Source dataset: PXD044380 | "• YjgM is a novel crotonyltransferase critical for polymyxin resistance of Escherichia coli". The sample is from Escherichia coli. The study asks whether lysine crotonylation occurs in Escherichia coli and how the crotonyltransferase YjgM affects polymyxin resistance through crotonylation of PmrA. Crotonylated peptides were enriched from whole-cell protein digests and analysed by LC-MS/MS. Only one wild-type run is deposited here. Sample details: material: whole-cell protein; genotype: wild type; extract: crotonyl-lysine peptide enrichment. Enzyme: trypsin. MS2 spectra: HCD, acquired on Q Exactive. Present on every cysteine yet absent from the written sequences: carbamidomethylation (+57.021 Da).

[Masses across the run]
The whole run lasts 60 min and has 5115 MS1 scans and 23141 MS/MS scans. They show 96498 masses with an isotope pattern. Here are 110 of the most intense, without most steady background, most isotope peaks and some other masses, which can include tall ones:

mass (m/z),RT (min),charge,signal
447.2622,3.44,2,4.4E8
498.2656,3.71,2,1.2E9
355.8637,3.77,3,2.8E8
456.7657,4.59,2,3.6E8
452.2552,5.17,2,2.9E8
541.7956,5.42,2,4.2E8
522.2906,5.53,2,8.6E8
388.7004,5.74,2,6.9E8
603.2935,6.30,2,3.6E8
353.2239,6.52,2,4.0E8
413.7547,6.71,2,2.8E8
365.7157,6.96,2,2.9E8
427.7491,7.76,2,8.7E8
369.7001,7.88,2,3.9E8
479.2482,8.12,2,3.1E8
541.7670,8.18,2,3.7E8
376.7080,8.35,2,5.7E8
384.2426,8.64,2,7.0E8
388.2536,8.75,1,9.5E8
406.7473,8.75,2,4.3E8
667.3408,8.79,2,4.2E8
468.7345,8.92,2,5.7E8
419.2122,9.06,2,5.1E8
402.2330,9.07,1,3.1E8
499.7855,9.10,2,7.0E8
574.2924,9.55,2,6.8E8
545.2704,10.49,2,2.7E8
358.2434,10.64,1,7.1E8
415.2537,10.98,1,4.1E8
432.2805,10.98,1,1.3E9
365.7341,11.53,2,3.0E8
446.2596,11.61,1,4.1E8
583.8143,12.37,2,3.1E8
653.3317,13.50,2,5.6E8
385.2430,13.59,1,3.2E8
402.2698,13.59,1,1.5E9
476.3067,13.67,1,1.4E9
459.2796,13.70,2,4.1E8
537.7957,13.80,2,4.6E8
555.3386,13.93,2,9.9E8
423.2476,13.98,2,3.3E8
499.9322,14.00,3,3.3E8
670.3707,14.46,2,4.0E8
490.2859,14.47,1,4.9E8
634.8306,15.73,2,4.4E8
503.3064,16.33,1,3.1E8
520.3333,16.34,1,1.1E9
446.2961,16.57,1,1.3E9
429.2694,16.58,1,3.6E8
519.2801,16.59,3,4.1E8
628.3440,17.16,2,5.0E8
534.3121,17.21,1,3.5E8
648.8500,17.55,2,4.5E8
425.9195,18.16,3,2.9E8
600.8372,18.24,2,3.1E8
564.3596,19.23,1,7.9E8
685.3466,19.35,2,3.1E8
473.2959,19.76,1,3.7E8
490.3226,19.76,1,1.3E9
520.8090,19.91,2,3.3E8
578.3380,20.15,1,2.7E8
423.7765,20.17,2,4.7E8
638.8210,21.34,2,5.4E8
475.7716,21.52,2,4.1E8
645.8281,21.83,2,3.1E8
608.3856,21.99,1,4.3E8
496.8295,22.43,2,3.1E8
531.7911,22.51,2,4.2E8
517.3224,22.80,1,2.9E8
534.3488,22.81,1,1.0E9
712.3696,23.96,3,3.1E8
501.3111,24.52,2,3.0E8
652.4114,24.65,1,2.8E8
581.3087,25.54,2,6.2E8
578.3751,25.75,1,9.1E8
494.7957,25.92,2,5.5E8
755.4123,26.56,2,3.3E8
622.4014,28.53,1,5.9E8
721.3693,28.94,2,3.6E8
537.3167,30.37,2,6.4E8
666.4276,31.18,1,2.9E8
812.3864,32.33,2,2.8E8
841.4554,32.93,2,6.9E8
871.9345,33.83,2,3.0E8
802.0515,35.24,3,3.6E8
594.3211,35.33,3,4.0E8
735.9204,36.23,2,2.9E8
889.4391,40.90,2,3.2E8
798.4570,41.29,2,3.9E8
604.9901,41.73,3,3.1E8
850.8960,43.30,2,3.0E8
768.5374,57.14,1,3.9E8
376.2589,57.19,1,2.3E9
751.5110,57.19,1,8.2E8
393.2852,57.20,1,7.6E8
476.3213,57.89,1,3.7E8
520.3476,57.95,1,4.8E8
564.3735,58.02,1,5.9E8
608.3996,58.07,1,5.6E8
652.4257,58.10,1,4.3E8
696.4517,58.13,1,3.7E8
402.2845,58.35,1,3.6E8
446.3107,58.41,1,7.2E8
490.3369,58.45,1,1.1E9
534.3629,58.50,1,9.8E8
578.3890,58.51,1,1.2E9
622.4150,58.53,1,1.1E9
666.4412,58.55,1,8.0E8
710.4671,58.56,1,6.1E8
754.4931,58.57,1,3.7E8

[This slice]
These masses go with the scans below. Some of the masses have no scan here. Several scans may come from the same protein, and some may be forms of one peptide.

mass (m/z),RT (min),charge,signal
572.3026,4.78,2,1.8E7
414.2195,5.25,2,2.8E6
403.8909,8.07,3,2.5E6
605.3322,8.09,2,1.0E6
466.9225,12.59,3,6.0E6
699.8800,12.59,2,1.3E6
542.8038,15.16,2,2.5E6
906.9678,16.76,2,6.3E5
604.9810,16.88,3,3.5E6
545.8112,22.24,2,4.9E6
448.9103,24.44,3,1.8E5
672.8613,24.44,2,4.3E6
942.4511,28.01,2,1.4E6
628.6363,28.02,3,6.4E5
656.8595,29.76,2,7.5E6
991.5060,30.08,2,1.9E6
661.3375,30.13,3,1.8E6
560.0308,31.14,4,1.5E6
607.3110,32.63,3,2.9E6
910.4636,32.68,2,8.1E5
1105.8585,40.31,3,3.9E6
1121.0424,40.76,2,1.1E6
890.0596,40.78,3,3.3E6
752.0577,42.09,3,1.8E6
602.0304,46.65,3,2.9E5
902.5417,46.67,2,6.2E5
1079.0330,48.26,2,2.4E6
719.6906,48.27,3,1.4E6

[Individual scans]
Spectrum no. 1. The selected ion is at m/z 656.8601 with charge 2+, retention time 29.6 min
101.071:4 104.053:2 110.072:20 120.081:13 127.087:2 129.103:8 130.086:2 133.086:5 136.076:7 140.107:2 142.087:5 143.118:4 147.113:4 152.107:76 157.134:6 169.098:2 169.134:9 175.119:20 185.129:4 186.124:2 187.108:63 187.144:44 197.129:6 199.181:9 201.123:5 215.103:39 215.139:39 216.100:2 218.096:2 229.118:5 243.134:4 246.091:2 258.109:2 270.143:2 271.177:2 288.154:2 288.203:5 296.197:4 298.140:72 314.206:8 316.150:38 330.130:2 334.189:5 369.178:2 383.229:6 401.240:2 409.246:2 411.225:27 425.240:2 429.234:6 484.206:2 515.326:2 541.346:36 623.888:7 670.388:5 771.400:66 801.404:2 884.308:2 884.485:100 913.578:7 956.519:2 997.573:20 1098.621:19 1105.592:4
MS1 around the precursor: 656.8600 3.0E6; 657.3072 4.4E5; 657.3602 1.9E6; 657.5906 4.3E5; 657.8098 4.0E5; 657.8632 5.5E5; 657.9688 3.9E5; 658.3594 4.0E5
Matches:
#1 DVTIIDDGK[+68.0262]LR 99%
What each peak is: {"y1": 175.119, "a2": 187.108, "TI-CO internal": 187.144, "TI-H2O internal": 197.129, "VT internal": 201.123, "b2": 215.103, "TI internal": 215.139, "ID internal": 229.118, "y2-NH3": 271.177, "a3": 288.154, "y2": 288.203, "VTI-H2O internal": 296.197, "b3-H2O": 298.140, "VTI internal": 314.206, "b3": 316.150, "DGK[+68.0262] internal": 369.178, "a4": 401.240, "b4-H2O": 411.225, "b4": 429.234, "DDGK[+68.0262] internal": 484.206, "y4": 541.346, "y6": 771.400, "y7": 884.485, "y8": 997.573, "y9": 1098.621}

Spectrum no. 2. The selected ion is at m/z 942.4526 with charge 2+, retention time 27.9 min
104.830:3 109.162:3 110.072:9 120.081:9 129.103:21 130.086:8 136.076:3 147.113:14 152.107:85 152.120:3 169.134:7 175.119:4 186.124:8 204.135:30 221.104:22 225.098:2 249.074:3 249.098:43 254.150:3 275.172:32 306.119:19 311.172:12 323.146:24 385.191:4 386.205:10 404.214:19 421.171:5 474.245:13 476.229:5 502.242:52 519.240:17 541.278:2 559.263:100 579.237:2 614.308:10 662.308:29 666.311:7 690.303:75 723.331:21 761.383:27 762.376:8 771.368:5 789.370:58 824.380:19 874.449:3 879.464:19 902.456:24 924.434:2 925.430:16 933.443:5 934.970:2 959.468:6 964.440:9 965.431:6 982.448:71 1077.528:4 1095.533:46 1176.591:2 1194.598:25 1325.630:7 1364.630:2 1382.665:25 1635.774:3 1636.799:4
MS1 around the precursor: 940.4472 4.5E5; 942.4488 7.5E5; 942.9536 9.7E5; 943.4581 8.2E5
Matches:
#1 [-17.0265]-QHGK[+68.0262]GMVIGTTGFDEAGK 99%
What each peak is: {"imm. H": 110.072, "imm. F": 120.081, "y1-H2O": 129.103, "y1-NH3": 130.086, "y1": 147.113, "y2-H2O": 186.124, "y2": 204.135, "a2": 221.104, "b2": 249.098, "GK[+68.0262] internal": 254.150, "y3": 275.172, "b3": 306.119, "GK[+68.0262]G internal": 311.172, "K[+68.0262]GM internal": 385.191, "y4-H2O": 386.205, "y4": 404.214, "TGFD internal": 421.171, "a4": 474.245, "b4": 502.242, "y5": 519.240, "b5": 559.263, "a6": 662.308, "y6": 666.311, "b6": 690.303, "y7": 723.331, "b7-H2O": 771.368, "b7": 789.370, "y8": 824.380, "b8": 902.456, "y9": 925.430, "prec-H2O^2": 933.443, "y10-H2O": 964.440, "y10": 982.448, "y11-H2O": 1077.528, "y11": 1095.533, "y12-H2O": 1176.591, "y12": 1194.598, "y13": 1325.630, "y14": 1382.665}

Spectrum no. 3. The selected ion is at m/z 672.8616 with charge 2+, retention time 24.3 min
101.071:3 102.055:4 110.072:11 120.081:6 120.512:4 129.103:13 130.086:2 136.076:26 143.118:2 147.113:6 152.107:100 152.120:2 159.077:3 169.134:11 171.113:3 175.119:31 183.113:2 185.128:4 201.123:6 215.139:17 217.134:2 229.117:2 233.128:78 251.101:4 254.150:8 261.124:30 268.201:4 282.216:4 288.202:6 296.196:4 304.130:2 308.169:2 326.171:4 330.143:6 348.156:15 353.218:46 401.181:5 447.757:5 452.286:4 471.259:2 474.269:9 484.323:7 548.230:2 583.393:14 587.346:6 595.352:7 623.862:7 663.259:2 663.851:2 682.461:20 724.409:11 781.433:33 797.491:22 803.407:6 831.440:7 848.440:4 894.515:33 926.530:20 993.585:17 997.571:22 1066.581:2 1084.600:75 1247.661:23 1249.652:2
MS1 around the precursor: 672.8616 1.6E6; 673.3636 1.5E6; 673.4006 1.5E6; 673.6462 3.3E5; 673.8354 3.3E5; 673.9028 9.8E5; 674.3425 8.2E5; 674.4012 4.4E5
Matches:
#1 PYSAEDVVK[+68.0262]LR 90%
What each peak is: {"imm. E": 102.055, "imm. Y": 136.076, "SA internal": 159.077, "y1": 175.119, "a2": 233.128, "YS internal": 251.101, "b2": 261.124, "VK[+68.0262]-CO internal": 268.201, "y2": 288.202, "VK[+68.0262] internal": 296.196, "b3-H2O": 330.143, "b3": 348.156, "b4-H2O": 401.181, "y3": 484.323, "b5": 548.230, "y4": 583.393, "b6": 663.259, "prec-H2O^2": 663.851, "y5": 682.461, "y6": 797.491, "y7": 926.530, "y8": 997.571, "y9-H2O": 1066.581, "y9": 1084.600, "y10": 1247.661}

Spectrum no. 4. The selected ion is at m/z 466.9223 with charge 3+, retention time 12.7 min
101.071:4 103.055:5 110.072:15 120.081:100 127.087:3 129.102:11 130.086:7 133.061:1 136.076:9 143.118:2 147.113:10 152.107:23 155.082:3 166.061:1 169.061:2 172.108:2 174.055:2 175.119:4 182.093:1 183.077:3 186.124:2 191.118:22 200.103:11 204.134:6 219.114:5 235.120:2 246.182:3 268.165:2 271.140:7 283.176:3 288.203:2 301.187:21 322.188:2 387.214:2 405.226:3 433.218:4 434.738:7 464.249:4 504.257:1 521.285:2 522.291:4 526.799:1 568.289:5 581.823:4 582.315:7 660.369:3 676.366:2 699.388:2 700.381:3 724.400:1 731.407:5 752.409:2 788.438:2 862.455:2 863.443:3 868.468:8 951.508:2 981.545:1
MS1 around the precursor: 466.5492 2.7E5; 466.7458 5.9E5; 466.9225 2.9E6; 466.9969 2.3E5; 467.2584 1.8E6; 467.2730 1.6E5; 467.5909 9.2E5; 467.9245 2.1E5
Matches:
#1 FAQAIHAK[+68.0262]YPGK 99%
What each peak is: {"imm. Q": 101.071, "imm. H": 110.072, "imm. F": 120.081, "PG-CO internal": 127.087, "y1-H2O": 129.102, "y1-NH3": 130.086, "imm. Y": 136.076, "y1": 147.113, "PG internal": 155.082, "AQ-CO internal": 172.108, "y2-H2O": 186.124, "a2": 191.118, "AQ internal": 200.103, "y2": 204.134, "b2": 219.114, "AK[+68.0262] internal": 268.165, "AQA internal": 271.140, "y3-H2O": 283.176, "y3": 301.187, "AIH internal": 322.188, "HAK[+68.0262] internal": 405.226, "y7^2": 434.738, "y4": 464.249, "y9^2": 526.799, "HAK[+68.0262]Y internal": 568.289, "y10-NH3^2": 582.315, "y5": 660.369, "y6": 731.407, "y7": 868.468, "y8": 981.545}

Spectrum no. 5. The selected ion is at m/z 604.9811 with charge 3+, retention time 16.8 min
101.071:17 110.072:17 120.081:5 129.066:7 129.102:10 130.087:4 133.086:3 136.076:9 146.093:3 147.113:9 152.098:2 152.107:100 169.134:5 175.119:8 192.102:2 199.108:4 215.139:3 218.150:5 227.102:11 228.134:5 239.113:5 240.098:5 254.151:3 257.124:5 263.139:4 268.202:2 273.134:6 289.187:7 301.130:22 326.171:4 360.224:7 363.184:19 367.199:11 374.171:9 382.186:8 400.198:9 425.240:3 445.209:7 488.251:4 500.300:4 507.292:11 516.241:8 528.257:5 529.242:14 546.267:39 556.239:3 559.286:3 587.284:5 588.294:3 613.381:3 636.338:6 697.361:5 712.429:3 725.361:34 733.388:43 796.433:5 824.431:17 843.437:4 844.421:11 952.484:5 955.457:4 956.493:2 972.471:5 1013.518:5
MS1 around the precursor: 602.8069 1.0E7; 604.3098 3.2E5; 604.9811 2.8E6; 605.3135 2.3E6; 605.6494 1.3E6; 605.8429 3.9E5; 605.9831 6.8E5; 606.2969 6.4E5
Matches:
#1 HYVEK[+68.0262]VQQPEFAAAK 99%
What each peak is: {"imm. Q": 101.071, "imm. H": 110.072, "imm. F": 120.081, "y1-H2O": 129.102, "y1-NH3": 130.087, "imm. Y": 136.076, "y1": 147.113, "PE-CO internal": 199.108, "y2": 218.150, "PE internal": 227.102, "VQ internal": 228.134, "y5^2": 254.151, "QQ internal": 257.124, "YV internal": 263.139, "a2": 273.134, "y3": 289.187, "b2": 301.130, "EK[+68.0262] internal": 326.171, "y4": 360.224, "b5^2": 363.184, "y7^2": 367.199, "PEF internal": 374.171, "b3-H2O": 382.186, "b3": 400.198, "VEK[+68.0262] internal": 425.240, "PEFA internal": 445.209, "y5": 507.292, "b4": 529.242, "PEFAAA internal": 587.284, "y6": 636.338, "b5": 725.361, "y7": 733.388, "a6": 796.433, "b6": 824.431, "y8-H2O": 843.437, "y8-NH3": 844.421, "b7": 952.484, "y9-NH3": 972.471}

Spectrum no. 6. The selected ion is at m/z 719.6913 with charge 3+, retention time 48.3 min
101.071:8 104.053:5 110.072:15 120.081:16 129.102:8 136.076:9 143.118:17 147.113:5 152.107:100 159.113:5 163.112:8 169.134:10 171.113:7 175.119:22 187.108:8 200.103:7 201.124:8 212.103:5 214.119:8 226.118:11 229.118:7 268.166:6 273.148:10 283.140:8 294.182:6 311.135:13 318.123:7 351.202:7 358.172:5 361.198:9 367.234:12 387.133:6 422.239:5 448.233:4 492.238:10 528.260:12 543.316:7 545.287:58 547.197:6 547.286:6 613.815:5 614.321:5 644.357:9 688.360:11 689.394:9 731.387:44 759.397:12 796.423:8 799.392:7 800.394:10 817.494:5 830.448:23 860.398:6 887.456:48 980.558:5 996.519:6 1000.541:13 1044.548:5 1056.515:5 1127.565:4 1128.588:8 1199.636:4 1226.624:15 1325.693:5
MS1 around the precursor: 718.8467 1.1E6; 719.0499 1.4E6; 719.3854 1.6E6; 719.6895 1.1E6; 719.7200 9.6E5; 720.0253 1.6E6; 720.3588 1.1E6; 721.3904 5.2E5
Matches:
#1 GSVNPECTLAQLGAAK[+68.0262]MWR 99%
What each peak is: {"imm. Q": 101.071, "imm. M": 104.053, "y1": 175.119, "GAA internal": 200.103, "b3-H2O": 226.118, "b4": 358.172, "y2": 361.198, "PEC internal": 387.133, "y3": 492.238, "y4": 688.360, "y5": 759.397, "y7": 887.456, "y8": 1000.541, "y10": 1199.636}

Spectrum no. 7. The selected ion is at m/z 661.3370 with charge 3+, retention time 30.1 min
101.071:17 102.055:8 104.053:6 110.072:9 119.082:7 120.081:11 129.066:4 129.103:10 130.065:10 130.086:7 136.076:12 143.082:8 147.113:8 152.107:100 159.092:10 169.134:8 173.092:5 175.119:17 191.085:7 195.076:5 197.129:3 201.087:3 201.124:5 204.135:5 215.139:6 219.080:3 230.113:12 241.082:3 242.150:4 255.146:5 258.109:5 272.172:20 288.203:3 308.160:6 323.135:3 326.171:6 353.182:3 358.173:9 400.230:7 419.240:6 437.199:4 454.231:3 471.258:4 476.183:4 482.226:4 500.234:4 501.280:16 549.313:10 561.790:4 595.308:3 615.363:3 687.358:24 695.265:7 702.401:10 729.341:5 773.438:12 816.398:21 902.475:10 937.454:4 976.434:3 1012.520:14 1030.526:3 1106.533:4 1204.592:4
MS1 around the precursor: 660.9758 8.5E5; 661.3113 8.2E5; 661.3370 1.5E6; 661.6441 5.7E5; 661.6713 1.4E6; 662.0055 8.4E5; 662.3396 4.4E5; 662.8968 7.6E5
Matches:
#1 TQQIEELQK[+68.0262]EWTQPR 99%
What each peak is: {"imm. Q": 101.071, "imm. E": 102.055, "imm. W": 159.092, "y1": 175.119, "b2": 230.113, "y2-NH3": 255.146, "y2": 272.172, "b3": 358.173, "y3": 400.230, "b4-NH3": 454.231, "b4": 471.258, "QIEE internal": 500.234, "y4": 501.280, "y8-H2O^2": 561.790, "y5": 687.358, "b6": 729.341, "y6": 816.398, "y7": 1012.520}

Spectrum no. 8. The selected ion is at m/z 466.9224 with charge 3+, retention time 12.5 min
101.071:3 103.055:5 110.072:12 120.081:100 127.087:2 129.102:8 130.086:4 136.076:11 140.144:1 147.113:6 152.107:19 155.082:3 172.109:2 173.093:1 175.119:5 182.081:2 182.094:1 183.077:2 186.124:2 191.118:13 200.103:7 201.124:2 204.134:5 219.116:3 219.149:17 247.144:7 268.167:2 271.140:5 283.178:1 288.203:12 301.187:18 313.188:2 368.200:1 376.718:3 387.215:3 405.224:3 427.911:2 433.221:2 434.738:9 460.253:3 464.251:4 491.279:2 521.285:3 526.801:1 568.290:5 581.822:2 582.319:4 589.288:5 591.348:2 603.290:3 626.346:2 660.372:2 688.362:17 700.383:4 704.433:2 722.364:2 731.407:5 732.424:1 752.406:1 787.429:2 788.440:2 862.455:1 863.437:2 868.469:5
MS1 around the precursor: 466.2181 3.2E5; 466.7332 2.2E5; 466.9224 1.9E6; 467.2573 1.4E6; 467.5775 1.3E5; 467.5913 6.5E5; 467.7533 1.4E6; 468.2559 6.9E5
The same precursor as scan 4 and at about the same time. The peaks in common include that scan's y2, y3, y4, y5, y6, y7, y7^2 and y9^2.
Matches:
#1 FAQAIHAK[+68.0262]YPGK 99%
What each peak is: {"imm. Q": 101.071, "imm. H": 110.072, "imm. F": 120.081, "PG-CO internal": 127.087, "y1-H2O": 129.102, "y1-NH3": 130.086, "imm. Y": 136.076, "y1": 147.113, "PG internal": 155.082, "AQ-CO internal": 172.109, "y2-H2O": 186.124, "a2": 191.118, "AQ internal": 200.103, "y2": 204.134, "b2": 219.116, "AK[+68.0262] internal": 268.167, "AQA internal": 271.140, "y3-H2O": 283.178, "y3": 301.187, "QAI internal": 313.188, "HAK[+68.0262] internal": 405.224, "y7^2": 434.738, "y4": 464.251, "y8^2": 491.279, "y9^2": 526.801, "HAK[+68.0262]Y internal": 568.290, "y10-NH3^2": 582.319, "y11^2": 626.346, "y5": 660.372, "b7-NH3": 722.364, "y6": 731.407, "y7": 868.469}

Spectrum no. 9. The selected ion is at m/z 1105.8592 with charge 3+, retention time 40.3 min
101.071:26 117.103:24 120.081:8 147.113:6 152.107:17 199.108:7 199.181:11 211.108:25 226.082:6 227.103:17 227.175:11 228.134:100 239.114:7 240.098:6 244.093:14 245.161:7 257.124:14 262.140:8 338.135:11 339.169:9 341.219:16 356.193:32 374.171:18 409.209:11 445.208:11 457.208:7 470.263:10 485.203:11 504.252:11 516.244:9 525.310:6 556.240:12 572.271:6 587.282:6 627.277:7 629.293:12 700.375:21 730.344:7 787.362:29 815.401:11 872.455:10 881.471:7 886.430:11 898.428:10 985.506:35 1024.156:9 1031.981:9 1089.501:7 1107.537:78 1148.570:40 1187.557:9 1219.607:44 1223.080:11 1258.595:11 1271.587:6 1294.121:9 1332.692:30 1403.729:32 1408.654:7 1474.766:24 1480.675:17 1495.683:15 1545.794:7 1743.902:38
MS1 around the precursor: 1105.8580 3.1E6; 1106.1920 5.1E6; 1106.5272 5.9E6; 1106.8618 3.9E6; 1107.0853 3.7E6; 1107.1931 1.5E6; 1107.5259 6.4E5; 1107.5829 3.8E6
Matches:
#1 VQQPEFAAAK[+68.0262]DGYTFVSHQQEVGTGYFDK 99%
What each peak is: {"imm. Q": 101.071, "imm. F": 120.081, "y1": 147.113, "b2-NH3": 211.108, "b2": 228.134, "y2": 262.140, "b3-NH3": 339.169, "b3": 356.193, "PEF internal": 374.171, "y3": 409.209, "PEFA internal": 445.208, "PEFAA internal": 516.244, "y4": 572.271, "PEFAAA internal": 587.282, "y5": 629.293, "y6": 730.344, "y7": 787.362, "y8": 886.430, "y18^2": 1031.981, "y19^2": 1089.501, "y20^2": 1187.557, "y21^2": 1223.080, "y22^2": 1258.595, "y11": 1271.587, "y23^2": 1294.121, "y12": 1408.654, "y26^2": 1480.675, "y13": 1495.683}

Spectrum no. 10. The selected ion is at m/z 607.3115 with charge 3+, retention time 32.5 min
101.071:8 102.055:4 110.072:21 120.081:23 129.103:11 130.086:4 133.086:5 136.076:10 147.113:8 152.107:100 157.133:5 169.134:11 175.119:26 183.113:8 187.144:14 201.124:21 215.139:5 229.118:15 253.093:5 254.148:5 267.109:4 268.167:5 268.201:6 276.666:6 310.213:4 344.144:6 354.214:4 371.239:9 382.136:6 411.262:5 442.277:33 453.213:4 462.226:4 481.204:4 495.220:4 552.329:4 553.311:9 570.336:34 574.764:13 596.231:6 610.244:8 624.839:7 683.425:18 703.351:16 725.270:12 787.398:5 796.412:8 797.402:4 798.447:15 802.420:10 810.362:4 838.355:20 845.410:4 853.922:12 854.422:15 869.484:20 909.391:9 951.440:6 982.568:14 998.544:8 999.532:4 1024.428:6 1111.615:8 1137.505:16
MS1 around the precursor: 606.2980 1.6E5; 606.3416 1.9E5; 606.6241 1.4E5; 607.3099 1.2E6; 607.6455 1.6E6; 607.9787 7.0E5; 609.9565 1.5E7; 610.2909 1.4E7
Matches:
#1 IDDIDHEIADLQAK[+68.0262]R 99%
What each peak is: {"imm. Q": 101.071, "imm. E": 102.055, "imm. H": 110.072, "y1": 175.119, "a2": 201.124, "b2": 229.118, "DH internal": 253.093, "HE internal": 267.109, "AK[+68.0262] internal": 268.167, "b3": 344.144, "y2-NH3": 354.214, "y2": 371.239, "DHE internal": 382.136, "y3": 442.277, "DIDH internal": 481.204, "IDHE internal": 495.220, "y4-H2O": 552.329, "y4-NH3": 553.311, "y4": 570.336, "y10^2": 624.839, "y5": 683.425, "y13-H2O^2": 787.398, "y13^2": 796.412, "y6": 798.447, "a7": 810.362, "b7": 838.355, "y14-NH3^2": 845.410, "y14^2": 853.922, "y14^2 isotope": 854.422, "y7": 869.484, "b8": 951.440, "y8": 982.568, "y9": 1111.615, "b10": 1137.505}

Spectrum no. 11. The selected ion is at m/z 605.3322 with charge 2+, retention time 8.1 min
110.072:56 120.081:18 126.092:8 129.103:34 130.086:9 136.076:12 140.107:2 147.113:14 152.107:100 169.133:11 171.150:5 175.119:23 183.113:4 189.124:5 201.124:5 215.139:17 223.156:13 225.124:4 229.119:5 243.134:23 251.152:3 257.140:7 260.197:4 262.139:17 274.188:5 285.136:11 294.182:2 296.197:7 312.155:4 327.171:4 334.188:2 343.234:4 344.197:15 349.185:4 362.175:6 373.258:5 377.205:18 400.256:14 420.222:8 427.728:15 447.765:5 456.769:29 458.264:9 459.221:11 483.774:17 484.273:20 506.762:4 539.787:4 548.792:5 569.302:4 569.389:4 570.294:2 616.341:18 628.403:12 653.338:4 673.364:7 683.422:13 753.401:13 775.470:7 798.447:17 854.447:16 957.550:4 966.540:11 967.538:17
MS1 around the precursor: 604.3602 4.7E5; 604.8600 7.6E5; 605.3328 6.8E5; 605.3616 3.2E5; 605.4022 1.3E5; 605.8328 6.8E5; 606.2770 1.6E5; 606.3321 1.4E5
Matches:
#1 LEITHK[+68.0262]ASSR 99%
What each peak is: {"imm. H": 110.072, "y1": 175.119, "a2": 215.139, "b2-H2O": 225.124, "b2": 243.134, "y3": 349.185, "y6^2": 377.205, "y4": 420.222, "y7^2": 427.728, "y8^2": 484.273, "y9-H2O^2": 539.787, "y9^2": 548.792, "y5": 616.341, "y6": 753.401, "y7": 854.447, "y8": 967.538}

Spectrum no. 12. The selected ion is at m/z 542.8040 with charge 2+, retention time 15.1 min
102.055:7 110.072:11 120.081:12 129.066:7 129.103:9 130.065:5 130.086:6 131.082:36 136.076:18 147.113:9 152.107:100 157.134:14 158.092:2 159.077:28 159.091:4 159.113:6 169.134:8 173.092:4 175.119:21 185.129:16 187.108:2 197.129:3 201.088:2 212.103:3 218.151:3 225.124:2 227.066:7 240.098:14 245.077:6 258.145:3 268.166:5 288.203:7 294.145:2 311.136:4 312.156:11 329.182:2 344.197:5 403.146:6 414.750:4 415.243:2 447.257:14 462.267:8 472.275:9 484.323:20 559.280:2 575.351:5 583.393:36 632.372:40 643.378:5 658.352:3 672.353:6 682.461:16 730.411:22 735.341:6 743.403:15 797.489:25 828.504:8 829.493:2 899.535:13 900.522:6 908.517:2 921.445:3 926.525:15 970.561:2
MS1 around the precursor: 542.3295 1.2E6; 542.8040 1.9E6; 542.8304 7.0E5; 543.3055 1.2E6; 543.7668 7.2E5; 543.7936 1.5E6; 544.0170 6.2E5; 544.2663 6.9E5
Relative to scan 3, the neutral mass is about 260.12 Da lighter. Shared peaks include that scan's y1, y2, y3, y4, y5, y6 and y7. Shifted by that mass: that scan's b6 to 403.146 (b4 here).
Matches:
#1 SAEDVVK[+68.0262]LR 90%
What each peak is: {"imm. E": 102.055, "a2": 131.082, "y1-NH3": 158.092, "b2": 159.077, "y1": 175.119, "y2": 288.203, "b4": 403.146, "y3": 484.323, "y4": 583.393, "y5": 682.461, "y6": 797.489, "y7-H2O": 908.517, "y7": 926.525}

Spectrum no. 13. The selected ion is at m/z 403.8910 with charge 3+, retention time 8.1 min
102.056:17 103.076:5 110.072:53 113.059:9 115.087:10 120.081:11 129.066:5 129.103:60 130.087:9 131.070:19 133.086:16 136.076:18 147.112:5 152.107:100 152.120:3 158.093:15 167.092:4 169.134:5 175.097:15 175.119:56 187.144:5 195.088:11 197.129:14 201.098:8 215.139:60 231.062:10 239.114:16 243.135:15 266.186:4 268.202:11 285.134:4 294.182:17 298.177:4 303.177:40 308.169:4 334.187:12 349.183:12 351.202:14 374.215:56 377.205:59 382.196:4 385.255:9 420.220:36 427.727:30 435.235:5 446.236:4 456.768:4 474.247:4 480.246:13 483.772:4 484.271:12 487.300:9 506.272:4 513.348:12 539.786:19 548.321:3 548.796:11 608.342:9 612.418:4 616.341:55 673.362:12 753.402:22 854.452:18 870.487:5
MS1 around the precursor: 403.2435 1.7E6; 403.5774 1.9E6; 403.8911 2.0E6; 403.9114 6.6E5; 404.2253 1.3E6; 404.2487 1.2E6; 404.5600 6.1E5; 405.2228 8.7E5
The same neutral mass as scan 11, at another charge and at about the same time. The peaks in common include scan 11's y4, y5, y6, y6^2, y7, y7^2, y8^2 and y9^2.
Matches:
#1 LEITHK[+68.0262]ASSR 99%
What each peak is: {"imm. E": 102.056, "imm. H": 110.072, "y1-NH3": 158.093, "y3^2": 175.097, "y1": 175.119, "a2": 215.139, "TH internal": 239.114, "b2": 243.135, "HK[+68.0262] internal": 334.187, "y3": 349.183, "y6^2": 377.205, "y4": 420.220, "y7^2": 427.727, "THK[+68.0262] internal": 435.235, "y8^2": 484.271, "THK[+68.0262]A internal": 506.272, "y9-H2O^2": 539.786, "ITHK[+68.0262] internal": 548.321, "y9^2": 548.796, "y5": 616.341, "y6": 753.402, "y7": 854.452}

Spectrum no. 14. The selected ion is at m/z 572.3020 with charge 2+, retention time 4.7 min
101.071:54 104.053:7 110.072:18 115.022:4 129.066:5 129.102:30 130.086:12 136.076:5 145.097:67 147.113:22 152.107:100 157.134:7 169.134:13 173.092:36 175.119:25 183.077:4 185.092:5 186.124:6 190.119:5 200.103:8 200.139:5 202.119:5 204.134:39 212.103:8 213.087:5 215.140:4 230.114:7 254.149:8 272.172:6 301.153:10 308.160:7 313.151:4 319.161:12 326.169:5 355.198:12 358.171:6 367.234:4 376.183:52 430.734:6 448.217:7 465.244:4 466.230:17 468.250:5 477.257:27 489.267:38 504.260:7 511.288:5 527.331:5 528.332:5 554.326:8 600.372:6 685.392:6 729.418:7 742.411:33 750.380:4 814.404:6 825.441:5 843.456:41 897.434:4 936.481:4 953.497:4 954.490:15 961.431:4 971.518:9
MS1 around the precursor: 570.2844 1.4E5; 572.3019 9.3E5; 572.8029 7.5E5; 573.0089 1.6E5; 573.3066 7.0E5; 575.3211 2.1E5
Matches:
#1 TAQTGK[+68.0262]IGDGK 99%
What each peak is: {"imm. Q": 101.071, "y1-H2O": 129.102, "y1-NH3": 130.086, "a2": 145.097, "y1": 147.113, "b2": 173.092, "y2-H2O": 186.124, "AQ internal": 200.103, "QT-CO internal": 202.119, "y2": 204.134, "QT-H2O internal": 212.103, "QT internal": 230.114, "GK[+68.0262] internal": 254.149, "b3": 301.153, "y3": 319.161, "TGK[+68.0262] internal": 355.198, "y4-H2O": 358.171, "GK[+68.0262]I internal": 367.234, "y4": 376.183, "y9-H2O^2": 477.257, "y5": 489.267, "y6": 685.392, "y7": 742.411, "b8": 825.441, "y8": 843.456, "y9-H2O": 953.497, "y9-NH3": 954.490, "y9": 971.518}

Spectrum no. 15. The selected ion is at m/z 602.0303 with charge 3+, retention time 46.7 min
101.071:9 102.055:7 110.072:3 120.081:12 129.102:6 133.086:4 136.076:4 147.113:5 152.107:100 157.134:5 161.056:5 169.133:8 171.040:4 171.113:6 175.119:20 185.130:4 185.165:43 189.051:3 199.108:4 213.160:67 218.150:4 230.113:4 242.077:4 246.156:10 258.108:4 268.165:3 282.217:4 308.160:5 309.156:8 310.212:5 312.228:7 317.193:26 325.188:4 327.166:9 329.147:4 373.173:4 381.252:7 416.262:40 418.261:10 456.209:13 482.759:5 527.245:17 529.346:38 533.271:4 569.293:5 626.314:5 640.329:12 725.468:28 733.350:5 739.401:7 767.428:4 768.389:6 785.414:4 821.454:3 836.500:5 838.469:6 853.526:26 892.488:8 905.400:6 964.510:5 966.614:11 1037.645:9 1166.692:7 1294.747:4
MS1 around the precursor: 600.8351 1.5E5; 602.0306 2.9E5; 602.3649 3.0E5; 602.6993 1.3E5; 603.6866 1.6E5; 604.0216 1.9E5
Matches:
#1 VLVPTQEAIQK[+68.0262]LVAAR 99%
What each peak is: {"imm. Q": 101.071, "imm. E": 102.055, "AI-CO internal": 157.134, "VA internal": 171.113, "y1": 175.119, "AI internal": 185.130, "a2": 185.165, "PT internal": 199.108, "b2": 213.160, "TQ internal": 230.113, "y2": 246.156, "QE internal": 258.108, "K[+68.0262]L-CO internal": 282.217, "PTQ-H2O internal": 309.156, "K[+68.0262]L internal": 310.212, "b3": 312.228, "y3": 317.193, "QK[+68.0262] internal": 325.188, "PTQ internal": 327.166, "QEA internal": 329.147, "y4": 416.262, "PTQE internal": 456.209, "PTQEA internal": 527.245, "y5": 529.346, "PTQEAI internal": 640.329, "y6": 725.468, "b7": 767.428, "y7-NH3": 836.500, "b8": 838.469, "y7": 853.526, "y8": 966.614, "y9": 1037.645, "y10": 1166.692, "y11": 1294.747}

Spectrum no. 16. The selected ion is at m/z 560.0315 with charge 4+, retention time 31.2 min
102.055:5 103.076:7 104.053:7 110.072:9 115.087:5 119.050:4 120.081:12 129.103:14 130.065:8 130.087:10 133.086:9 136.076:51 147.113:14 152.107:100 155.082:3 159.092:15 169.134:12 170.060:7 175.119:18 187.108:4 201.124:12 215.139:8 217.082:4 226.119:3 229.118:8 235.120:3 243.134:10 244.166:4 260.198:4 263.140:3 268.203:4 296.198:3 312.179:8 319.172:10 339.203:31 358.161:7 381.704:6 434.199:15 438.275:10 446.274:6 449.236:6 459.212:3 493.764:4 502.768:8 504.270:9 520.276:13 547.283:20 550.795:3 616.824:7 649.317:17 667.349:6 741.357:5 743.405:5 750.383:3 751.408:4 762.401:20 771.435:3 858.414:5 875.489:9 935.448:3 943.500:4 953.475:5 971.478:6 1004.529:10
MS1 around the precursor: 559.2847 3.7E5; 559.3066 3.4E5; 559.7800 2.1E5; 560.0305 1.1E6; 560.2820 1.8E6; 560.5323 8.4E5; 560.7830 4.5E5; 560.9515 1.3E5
Matches:
#1 AAK[+68.0262]VMGDYTDIEIIEAHHR 99%
What each peak is: {"imm. E": 102.055, "imm. M": 104.053, "imm. H": 110.072, "a2": 115.087, "imm. Y": 136.076, "y1": 175.119, "y2": 312.179, "b3": 339.203, "DIE internal": 358.161, "y6^2": 381.704, "b4": 438.275, "y3": 449.236, "TDIE internal": 459.212, "y8-H2O^2": 493.764, "y8^2": 502.768, "y4": 520.276, "y9-NH3^2": 550.795, "y10^2": 616.824, "y5": 649.317, "y11^2": 667.349, "b7": 741.357, "y6": 762.401, "y7": 875.489, "y8": 1004.529}

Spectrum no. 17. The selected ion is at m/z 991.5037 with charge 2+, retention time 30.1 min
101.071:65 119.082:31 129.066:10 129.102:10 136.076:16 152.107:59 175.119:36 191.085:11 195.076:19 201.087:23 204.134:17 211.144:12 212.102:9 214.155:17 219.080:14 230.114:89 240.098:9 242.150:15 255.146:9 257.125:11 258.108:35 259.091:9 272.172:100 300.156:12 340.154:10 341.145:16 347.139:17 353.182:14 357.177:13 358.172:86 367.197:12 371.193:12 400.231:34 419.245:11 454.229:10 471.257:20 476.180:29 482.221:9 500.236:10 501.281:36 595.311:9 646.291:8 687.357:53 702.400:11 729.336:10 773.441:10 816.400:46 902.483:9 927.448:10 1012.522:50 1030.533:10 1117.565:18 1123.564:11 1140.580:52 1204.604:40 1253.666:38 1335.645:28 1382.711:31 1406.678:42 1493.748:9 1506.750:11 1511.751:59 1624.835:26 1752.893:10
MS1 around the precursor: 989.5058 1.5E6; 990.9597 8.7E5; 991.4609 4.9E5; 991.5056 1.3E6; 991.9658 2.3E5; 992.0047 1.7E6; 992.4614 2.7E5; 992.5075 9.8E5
The same neutral mass as scan 7, at another charge and at about the same time. The peaks in common include that scan's b6, y1, y2, y3, y4, y5, y6 and y7.
Matches:
#1 TQQIEELQK[+68.0262]EWTQPR 99%
What each peak is: {"imm. Q": 101.071, "y1": 175.119, "b2-H2O": 212.102, "QI-CO internal": 214.155, "b2": 230.114, "QI internal": 242.150, "y2-NH3": 255.146, "QQ internal": 257.125, "EE internal": 259.091, "y2": 272.172, "b3-NH3": 341.145, "QIE-H2O internal": 353.182, "b3": 358.172, "QIE internal": 371.193, "y3": 400.231, "b4-NH3": 454.229, "b4": 471.257, "QIEE internal": 500.236, "y4": 501.281, "y5": 687.357, "b6": 729.336, "y6": 816.400, "y7": 1012.522, "y8-NH3": 1123.564, "y8": 1140.580, "y9": 1253.666, "y10": 1382.711, "y11-H2O": 1493.748, "y11": 1511.751, "y12": 1624.835, "y13": 1752.893}

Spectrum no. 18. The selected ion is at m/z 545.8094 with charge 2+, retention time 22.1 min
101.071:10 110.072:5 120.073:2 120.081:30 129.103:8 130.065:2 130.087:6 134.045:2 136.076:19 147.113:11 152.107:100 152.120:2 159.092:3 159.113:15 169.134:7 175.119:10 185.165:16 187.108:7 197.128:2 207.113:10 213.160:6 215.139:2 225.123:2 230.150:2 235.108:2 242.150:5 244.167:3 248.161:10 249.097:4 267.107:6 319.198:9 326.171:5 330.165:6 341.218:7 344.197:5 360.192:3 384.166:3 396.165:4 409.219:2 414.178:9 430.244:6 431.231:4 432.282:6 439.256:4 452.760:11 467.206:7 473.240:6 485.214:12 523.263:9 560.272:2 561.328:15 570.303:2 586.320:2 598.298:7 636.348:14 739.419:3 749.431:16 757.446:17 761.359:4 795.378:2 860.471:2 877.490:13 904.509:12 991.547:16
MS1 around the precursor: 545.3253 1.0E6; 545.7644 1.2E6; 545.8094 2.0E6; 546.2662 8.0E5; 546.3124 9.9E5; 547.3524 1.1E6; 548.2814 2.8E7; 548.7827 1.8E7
Matches:
#1 VSFK[+68.0262]EIATK 99%
What each peak is: {"imm. F": 120.081, "y1-H2O": 129.103, "y1-NH3": 130.087, "y1": 147.113, "a2": 159.113, "b2": 187.108, "y2-H2O": 230.150, "y2": 248.161, "y3": 319.198, "SFK[+68.0262] internal": 431.231, "y4": 432.282, "K[+68.0262]EI internal": 439.256, "y7^2": 452.760, "FK[+68.0262]E internal": 473.240, "SFK[+68.0262]E internal": 560.272, "y5": 561.328, "FK[+68.0262]EI internal": 586.320, "y6": 757.446, "y7": 904.509, "y8": 991.547}

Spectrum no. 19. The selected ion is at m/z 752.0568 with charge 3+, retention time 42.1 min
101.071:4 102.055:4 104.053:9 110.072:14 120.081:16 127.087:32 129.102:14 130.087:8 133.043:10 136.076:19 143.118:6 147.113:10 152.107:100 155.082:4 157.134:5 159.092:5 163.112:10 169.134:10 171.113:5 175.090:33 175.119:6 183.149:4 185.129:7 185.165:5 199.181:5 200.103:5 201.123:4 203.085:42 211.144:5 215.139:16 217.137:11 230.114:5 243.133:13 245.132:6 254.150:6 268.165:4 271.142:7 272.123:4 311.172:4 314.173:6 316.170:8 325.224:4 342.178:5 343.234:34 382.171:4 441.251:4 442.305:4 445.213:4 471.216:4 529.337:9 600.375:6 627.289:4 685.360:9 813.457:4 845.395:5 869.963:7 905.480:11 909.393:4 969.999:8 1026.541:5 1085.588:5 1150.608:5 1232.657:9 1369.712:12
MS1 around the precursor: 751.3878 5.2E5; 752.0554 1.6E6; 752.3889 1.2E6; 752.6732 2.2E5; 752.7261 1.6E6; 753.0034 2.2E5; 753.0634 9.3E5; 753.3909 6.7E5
Matches:
#1 AMIEAGAAAVHFEDQLASVK[+68.0262]K 99%
What each peak is: {"imm. Q": 101.071, "imm. E": 102.055, "imm. M": 104.053, "imm. H": 110.072, "imm. F": 120.081, "y1-H2O": 129.102, "y1-NH3": 130.087, "AV-CO internal": 143.118, "y1": 147.113, "LA-CO internal": 157.134, "AV internal": 171.113, "a2": 175.090, "LA internal": 185.129, "AGA internal": 200.103, "b2": 203.085, "IE-CO internal": 215.139, "MI-CO internal": 217.137, "IE internal": 243.133, "MI internal": 245.132, "AGAA internal": 271.142, "IEA internal": 314.173, "b3": 316.170, "y2-H2O": 325.224, "y2": 343.234, "y3": 442.305, "b4": 445.213, "y4": 529.337, "y5": 600.375, "y11^2": 685.360, "y16^2": 869.963, "y17^2": 905.480, "y18^2": 969.999, "y19^2": 1026.541, "y9": 1085.588, "y10": 1232.657, "y11": 1369.712}

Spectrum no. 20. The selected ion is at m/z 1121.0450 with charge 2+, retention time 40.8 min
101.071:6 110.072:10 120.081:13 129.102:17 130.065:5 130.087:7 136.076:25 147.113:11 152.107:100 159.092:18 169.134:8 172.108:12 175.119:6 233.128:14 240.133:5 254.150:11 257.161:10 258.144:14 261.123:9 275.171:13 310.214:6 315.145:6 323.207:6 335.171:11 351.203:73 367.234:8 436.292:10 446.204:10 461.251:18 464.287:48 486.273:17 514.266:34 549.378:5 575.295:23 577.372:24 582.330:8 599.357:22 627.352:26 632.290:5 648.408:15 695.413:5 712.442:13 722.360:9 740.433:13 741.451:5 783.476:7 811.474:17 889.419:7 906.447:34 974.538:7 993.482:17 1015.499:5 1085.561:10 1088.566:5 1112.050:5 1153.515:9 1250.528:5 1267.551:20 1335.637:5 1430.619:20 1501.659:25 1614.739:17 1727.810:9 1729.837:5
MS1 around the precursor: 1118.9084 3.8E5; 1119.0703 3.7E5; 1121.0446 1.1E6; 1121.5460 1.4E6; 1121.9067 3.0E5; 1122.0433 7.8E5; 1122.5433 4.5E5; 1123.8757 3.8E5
Matches:
#1 YPGK[+68.0262]LLAYNCSPSFNWQK 99%
What each peak is: {"imm. Q": 101.071, "imm. F": 120.081, "y1-H2O": 129.102, "y1-NH3": 130.087, "imm. Y": 136.076, "y1": 147.113, "imm. W": 159.092, "a2": 233.128, "GK[+68.0262] internal": 254.150, "y2-H2O": 257.161, "y2-NH3": 258.144, "b2": 261.123, "y2": 275.171, "K[+68.0262]L internal": 310.214, "WQ internal": 315.145, "PGK[+68.0262] internal": 351.203, "GK[+68.0262]L internal": 367.234, "PSFN internal": 446.204, "y3": 461.251, "PGK[+68.0262]L internal": 464.287, "a4": 486.273, "b4": 514.266, "y4": 575.295, "PGK[+68.0262]LL internal": 577.372, "a5": 599.357, "b5": 627.352, "PGK[+68.0262]LLA internal": 648.408, "a6": 712.442, "y5": 722.360, "b6": 740.433, "a7": 783.476, "b7": 811.474, "y7-NH3": 889.419, "y7": 906.447, "b8": 974.538, "y8": 993.482, "b9": 1088.566, "prec-H2O^2": 1112.050, "y9": 1153.515, "y10-NH3": 1250.528, "y10": 1267.551, "b11": 1335.637, "y11": 1430.619, "y12": 1501.659, "y13": 1614.739, "y14": 1727.810}

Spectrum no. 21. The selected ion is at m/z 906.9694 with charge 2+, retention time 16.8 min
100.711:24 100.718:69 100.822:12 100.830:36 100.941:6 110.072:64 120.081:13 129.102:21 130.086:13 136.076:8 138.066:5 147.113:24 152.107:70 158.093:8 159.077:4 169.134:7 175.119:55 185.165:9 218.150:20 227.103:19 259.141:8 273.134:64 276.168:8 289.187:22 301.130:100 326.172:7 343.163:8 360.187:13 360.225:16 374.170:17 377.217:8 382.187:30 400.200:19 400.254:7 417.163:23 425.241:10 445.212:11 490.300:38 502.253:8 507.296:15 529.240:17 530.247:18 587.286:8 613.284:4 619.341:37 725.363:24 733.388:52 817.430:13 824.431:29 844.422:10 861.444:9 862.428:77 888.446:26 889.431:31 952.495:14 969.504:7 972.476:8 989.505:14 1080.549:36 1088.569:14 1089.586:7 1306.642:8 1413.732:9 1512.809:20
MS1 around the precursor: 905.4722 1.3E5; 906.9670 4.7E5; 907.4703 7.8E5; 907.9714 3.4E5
The same neutral mass as scan 5, at another charge and at about the same time. The peaks in common include scan 5's b6, b7, y1, y2, y3, y4, y5 and y7.
Matches:
#1 HYVEK[+68.0262]VQQPEFAAAK 99%
What each peak is: {"imm. H": 110.072, "imm. F": 120.081, "y1-H2O": 129.102, "y1-NH3": 130.086, "imm. Y": 136.076, "y1": 147.113, "y2": 218.150, "PE internal": 227.103, "a2": 273.134, "y3": 289.187, "b2": 301.130, "EK[+68.0262] internal": 326.172, "y4": 360.225, "PEF internal": 374.170, "b3-H2O": 382.187, "b3": 400.200, "VEK[+68.0262] internal": 425.241, "PEFA internal": 445.212, "y5": 507.296, "b4": 529.240, "PEFAAA internal": 587.286, "b5": 725.363, "y7": 733.388, "b6": 824.431, "y8-NH3": 844.422, "y8": 861.444, "b7": 952.495, "y9-NH3": 972.476, "y9": 989.505, "b8": 1080.549, "y10": 1088.569, "b10": 1306.642, "y12": 1413.732, "y13": 1512.809}

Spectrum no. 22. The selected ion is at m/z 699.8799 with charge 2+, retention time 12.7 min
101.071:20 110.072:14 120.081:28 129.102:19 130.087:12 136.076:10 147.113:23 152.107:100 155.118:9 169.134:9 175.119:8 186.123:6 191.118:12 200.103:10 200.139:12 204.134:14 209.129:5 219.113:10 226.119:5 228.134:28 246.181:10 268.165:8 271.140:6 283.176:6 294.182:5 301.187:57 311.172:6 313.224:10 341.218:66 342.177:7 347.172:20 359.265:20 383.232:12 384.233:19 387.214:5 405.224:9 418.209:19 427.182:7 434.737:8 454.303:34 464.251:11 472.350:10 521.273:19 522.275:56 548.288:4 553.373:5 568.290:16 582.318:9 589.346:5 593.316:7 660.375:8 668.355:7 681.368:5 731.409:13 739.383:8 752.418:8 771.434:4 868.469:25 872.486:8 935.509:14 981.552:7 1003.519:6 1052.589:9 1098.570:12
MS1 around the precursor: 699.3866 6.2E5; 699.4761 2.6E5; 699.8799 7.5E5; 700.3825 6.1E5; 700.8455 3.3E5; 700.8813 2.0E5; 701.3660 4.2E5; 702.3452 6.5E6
The same neutral mass as scan 8, in a different charge state and at about the same time. Shared peaks include that scan's y1, y2, y3, y4, y5, y6, y7 and y7^2.
Matches:
#1 FAQAIHAK[+68.0262]YPGK 99%
What each peak is: {"imm. Q": 101.071, "imm. H": 110.072, "imm. F": 120.081, "y1-H2O": 129.102, "y1-NH3": 130.087, "imm. Y": 136.076, "y1": 147.113, "y2-H2O": 186.123, "a2": 191.118, "y2": 204.134, "b2": 219.113, "AQA internal": 271.140, "y3-H2O": 283.176, "y3": 301.187, "b3": 347.172, "HAK[+68.0262] internal": 405.224, "b4": 418.209, "y7^2": 434.737, "y4": 464.251, "HAK[+68.0262]Y internal": 568.290, "y10-NH3^2": 582.318, "y5": 660.375, "b6": 668.355, "y6": 731.409, "b7": 739.383, "y7": 868.469, "b8": 935.509, "y8": 981.552, "y9": 1052.589, "b9": 1098.570}

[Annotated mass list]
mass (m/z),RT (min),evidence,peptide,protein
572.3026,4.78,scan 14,TAQTGK[+68.0262]IGDGK,glnB
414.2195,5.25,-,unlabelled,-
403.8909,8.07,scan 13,LEITHK[+68.0262]ASSR,dapB
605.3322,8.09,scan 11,LEITHK[+68.0262]ASSR,dapB
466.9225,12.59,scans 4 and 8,FAQAIHAK[+68.0262]YPGK,aceA
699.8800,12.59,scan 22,FAQAIHAK[+68.0262]YPGK,aceA
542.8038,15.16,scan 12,SAEDVVK[+68.0262]LR,aceA
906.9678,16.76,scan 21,HYVEK[+68.0262]VQQPEFAAAK,aceA
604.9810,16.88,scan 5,HYVEK[+68.0262]VQQPEFAAAK,aceA
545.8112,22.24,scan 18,VSFK[+68.0262]EIATK,proP
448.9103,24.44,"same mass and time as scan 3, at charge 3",PYSAEDVVK[+68.0262]LR,aceA
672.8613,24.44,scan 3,PYSAEDVVK[+68.0262]LR,aceA
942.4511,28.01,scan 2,[-17.0265]-QHGK[+68.0262]GMVIGTTGFDEAGK,dapB
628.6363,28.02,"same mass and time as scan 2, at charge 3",[-17.0265]-QHGK[+68.0262]GMVIGTTGFDEAGK,dapB
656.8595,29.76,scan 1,DVTIIDDGK[+68.0262]LR,proP
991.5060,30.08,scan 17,TQQIEELQK[+68.0262]EWTQPR,aceA
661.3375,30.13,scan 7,TQQIEELQK[+68.0262]EWTQPR,aceA
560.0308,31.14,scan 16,AAK[+68.0262]VMGDYTDIEIIEAHHR,dapB
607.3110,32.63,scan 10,IDDIDHEIADLQAK[+68.0262]R,proP
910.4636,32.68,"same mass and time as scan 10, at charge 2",IDDIDHEIADLQAK[+68.0262]R,proP
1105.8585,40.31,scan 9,VQQPEFAAAK[+68.0262]DGYTFVSHQQEVGTGYFDK,aceA
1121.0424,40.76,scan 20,YPGK[+68.0262]LLAYNCSPSFNWQK,aceA
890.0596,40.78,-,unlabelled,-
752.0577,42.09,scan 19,AMIEAGAAAVHFEDQLASVK[+68.0262]K,aceA
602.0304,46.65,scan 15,VLVPTQEAIQK[+68.0262]LVAAR,aceA
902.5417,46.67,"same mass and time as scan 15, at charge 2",VLVPTQEAIQK[+68.0262]LVAAR,aceA
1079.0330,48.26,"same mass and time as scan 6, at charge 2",GSVNPECTLAQLGAAK[+68.0262]MWR,aceA
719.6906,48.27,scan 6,GSVNPECTLAQLGAAK[+68.0262]MWR,aceA

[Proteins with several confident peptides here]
- Scans 1, 10 and 18: 3 peptides of Proline/betaine transporter (proP, P0C0L8). These scans cover residues 14-24, 248-256 and 474-488 of its 500 residues.
- Scans 2, 11, 13 and 16: 3 peptides of 4-hydroxy-tetrahydrodipicolinate reductase (dapB, P58209). These scans cover residues 94-111, 143-161 and 231-240 of its 273 residues.
- Scans 3, 4, 5, 6, 7, 8, 9, 12, 15, 17, 19, 20, 21 and 22: 10 peptides of Isocitrate lyase (aceA, P0A9G6). These scans cover residues 5-19, 26-55, 174-194, 202-217, 301-326 and 377-410 of its 434 residues.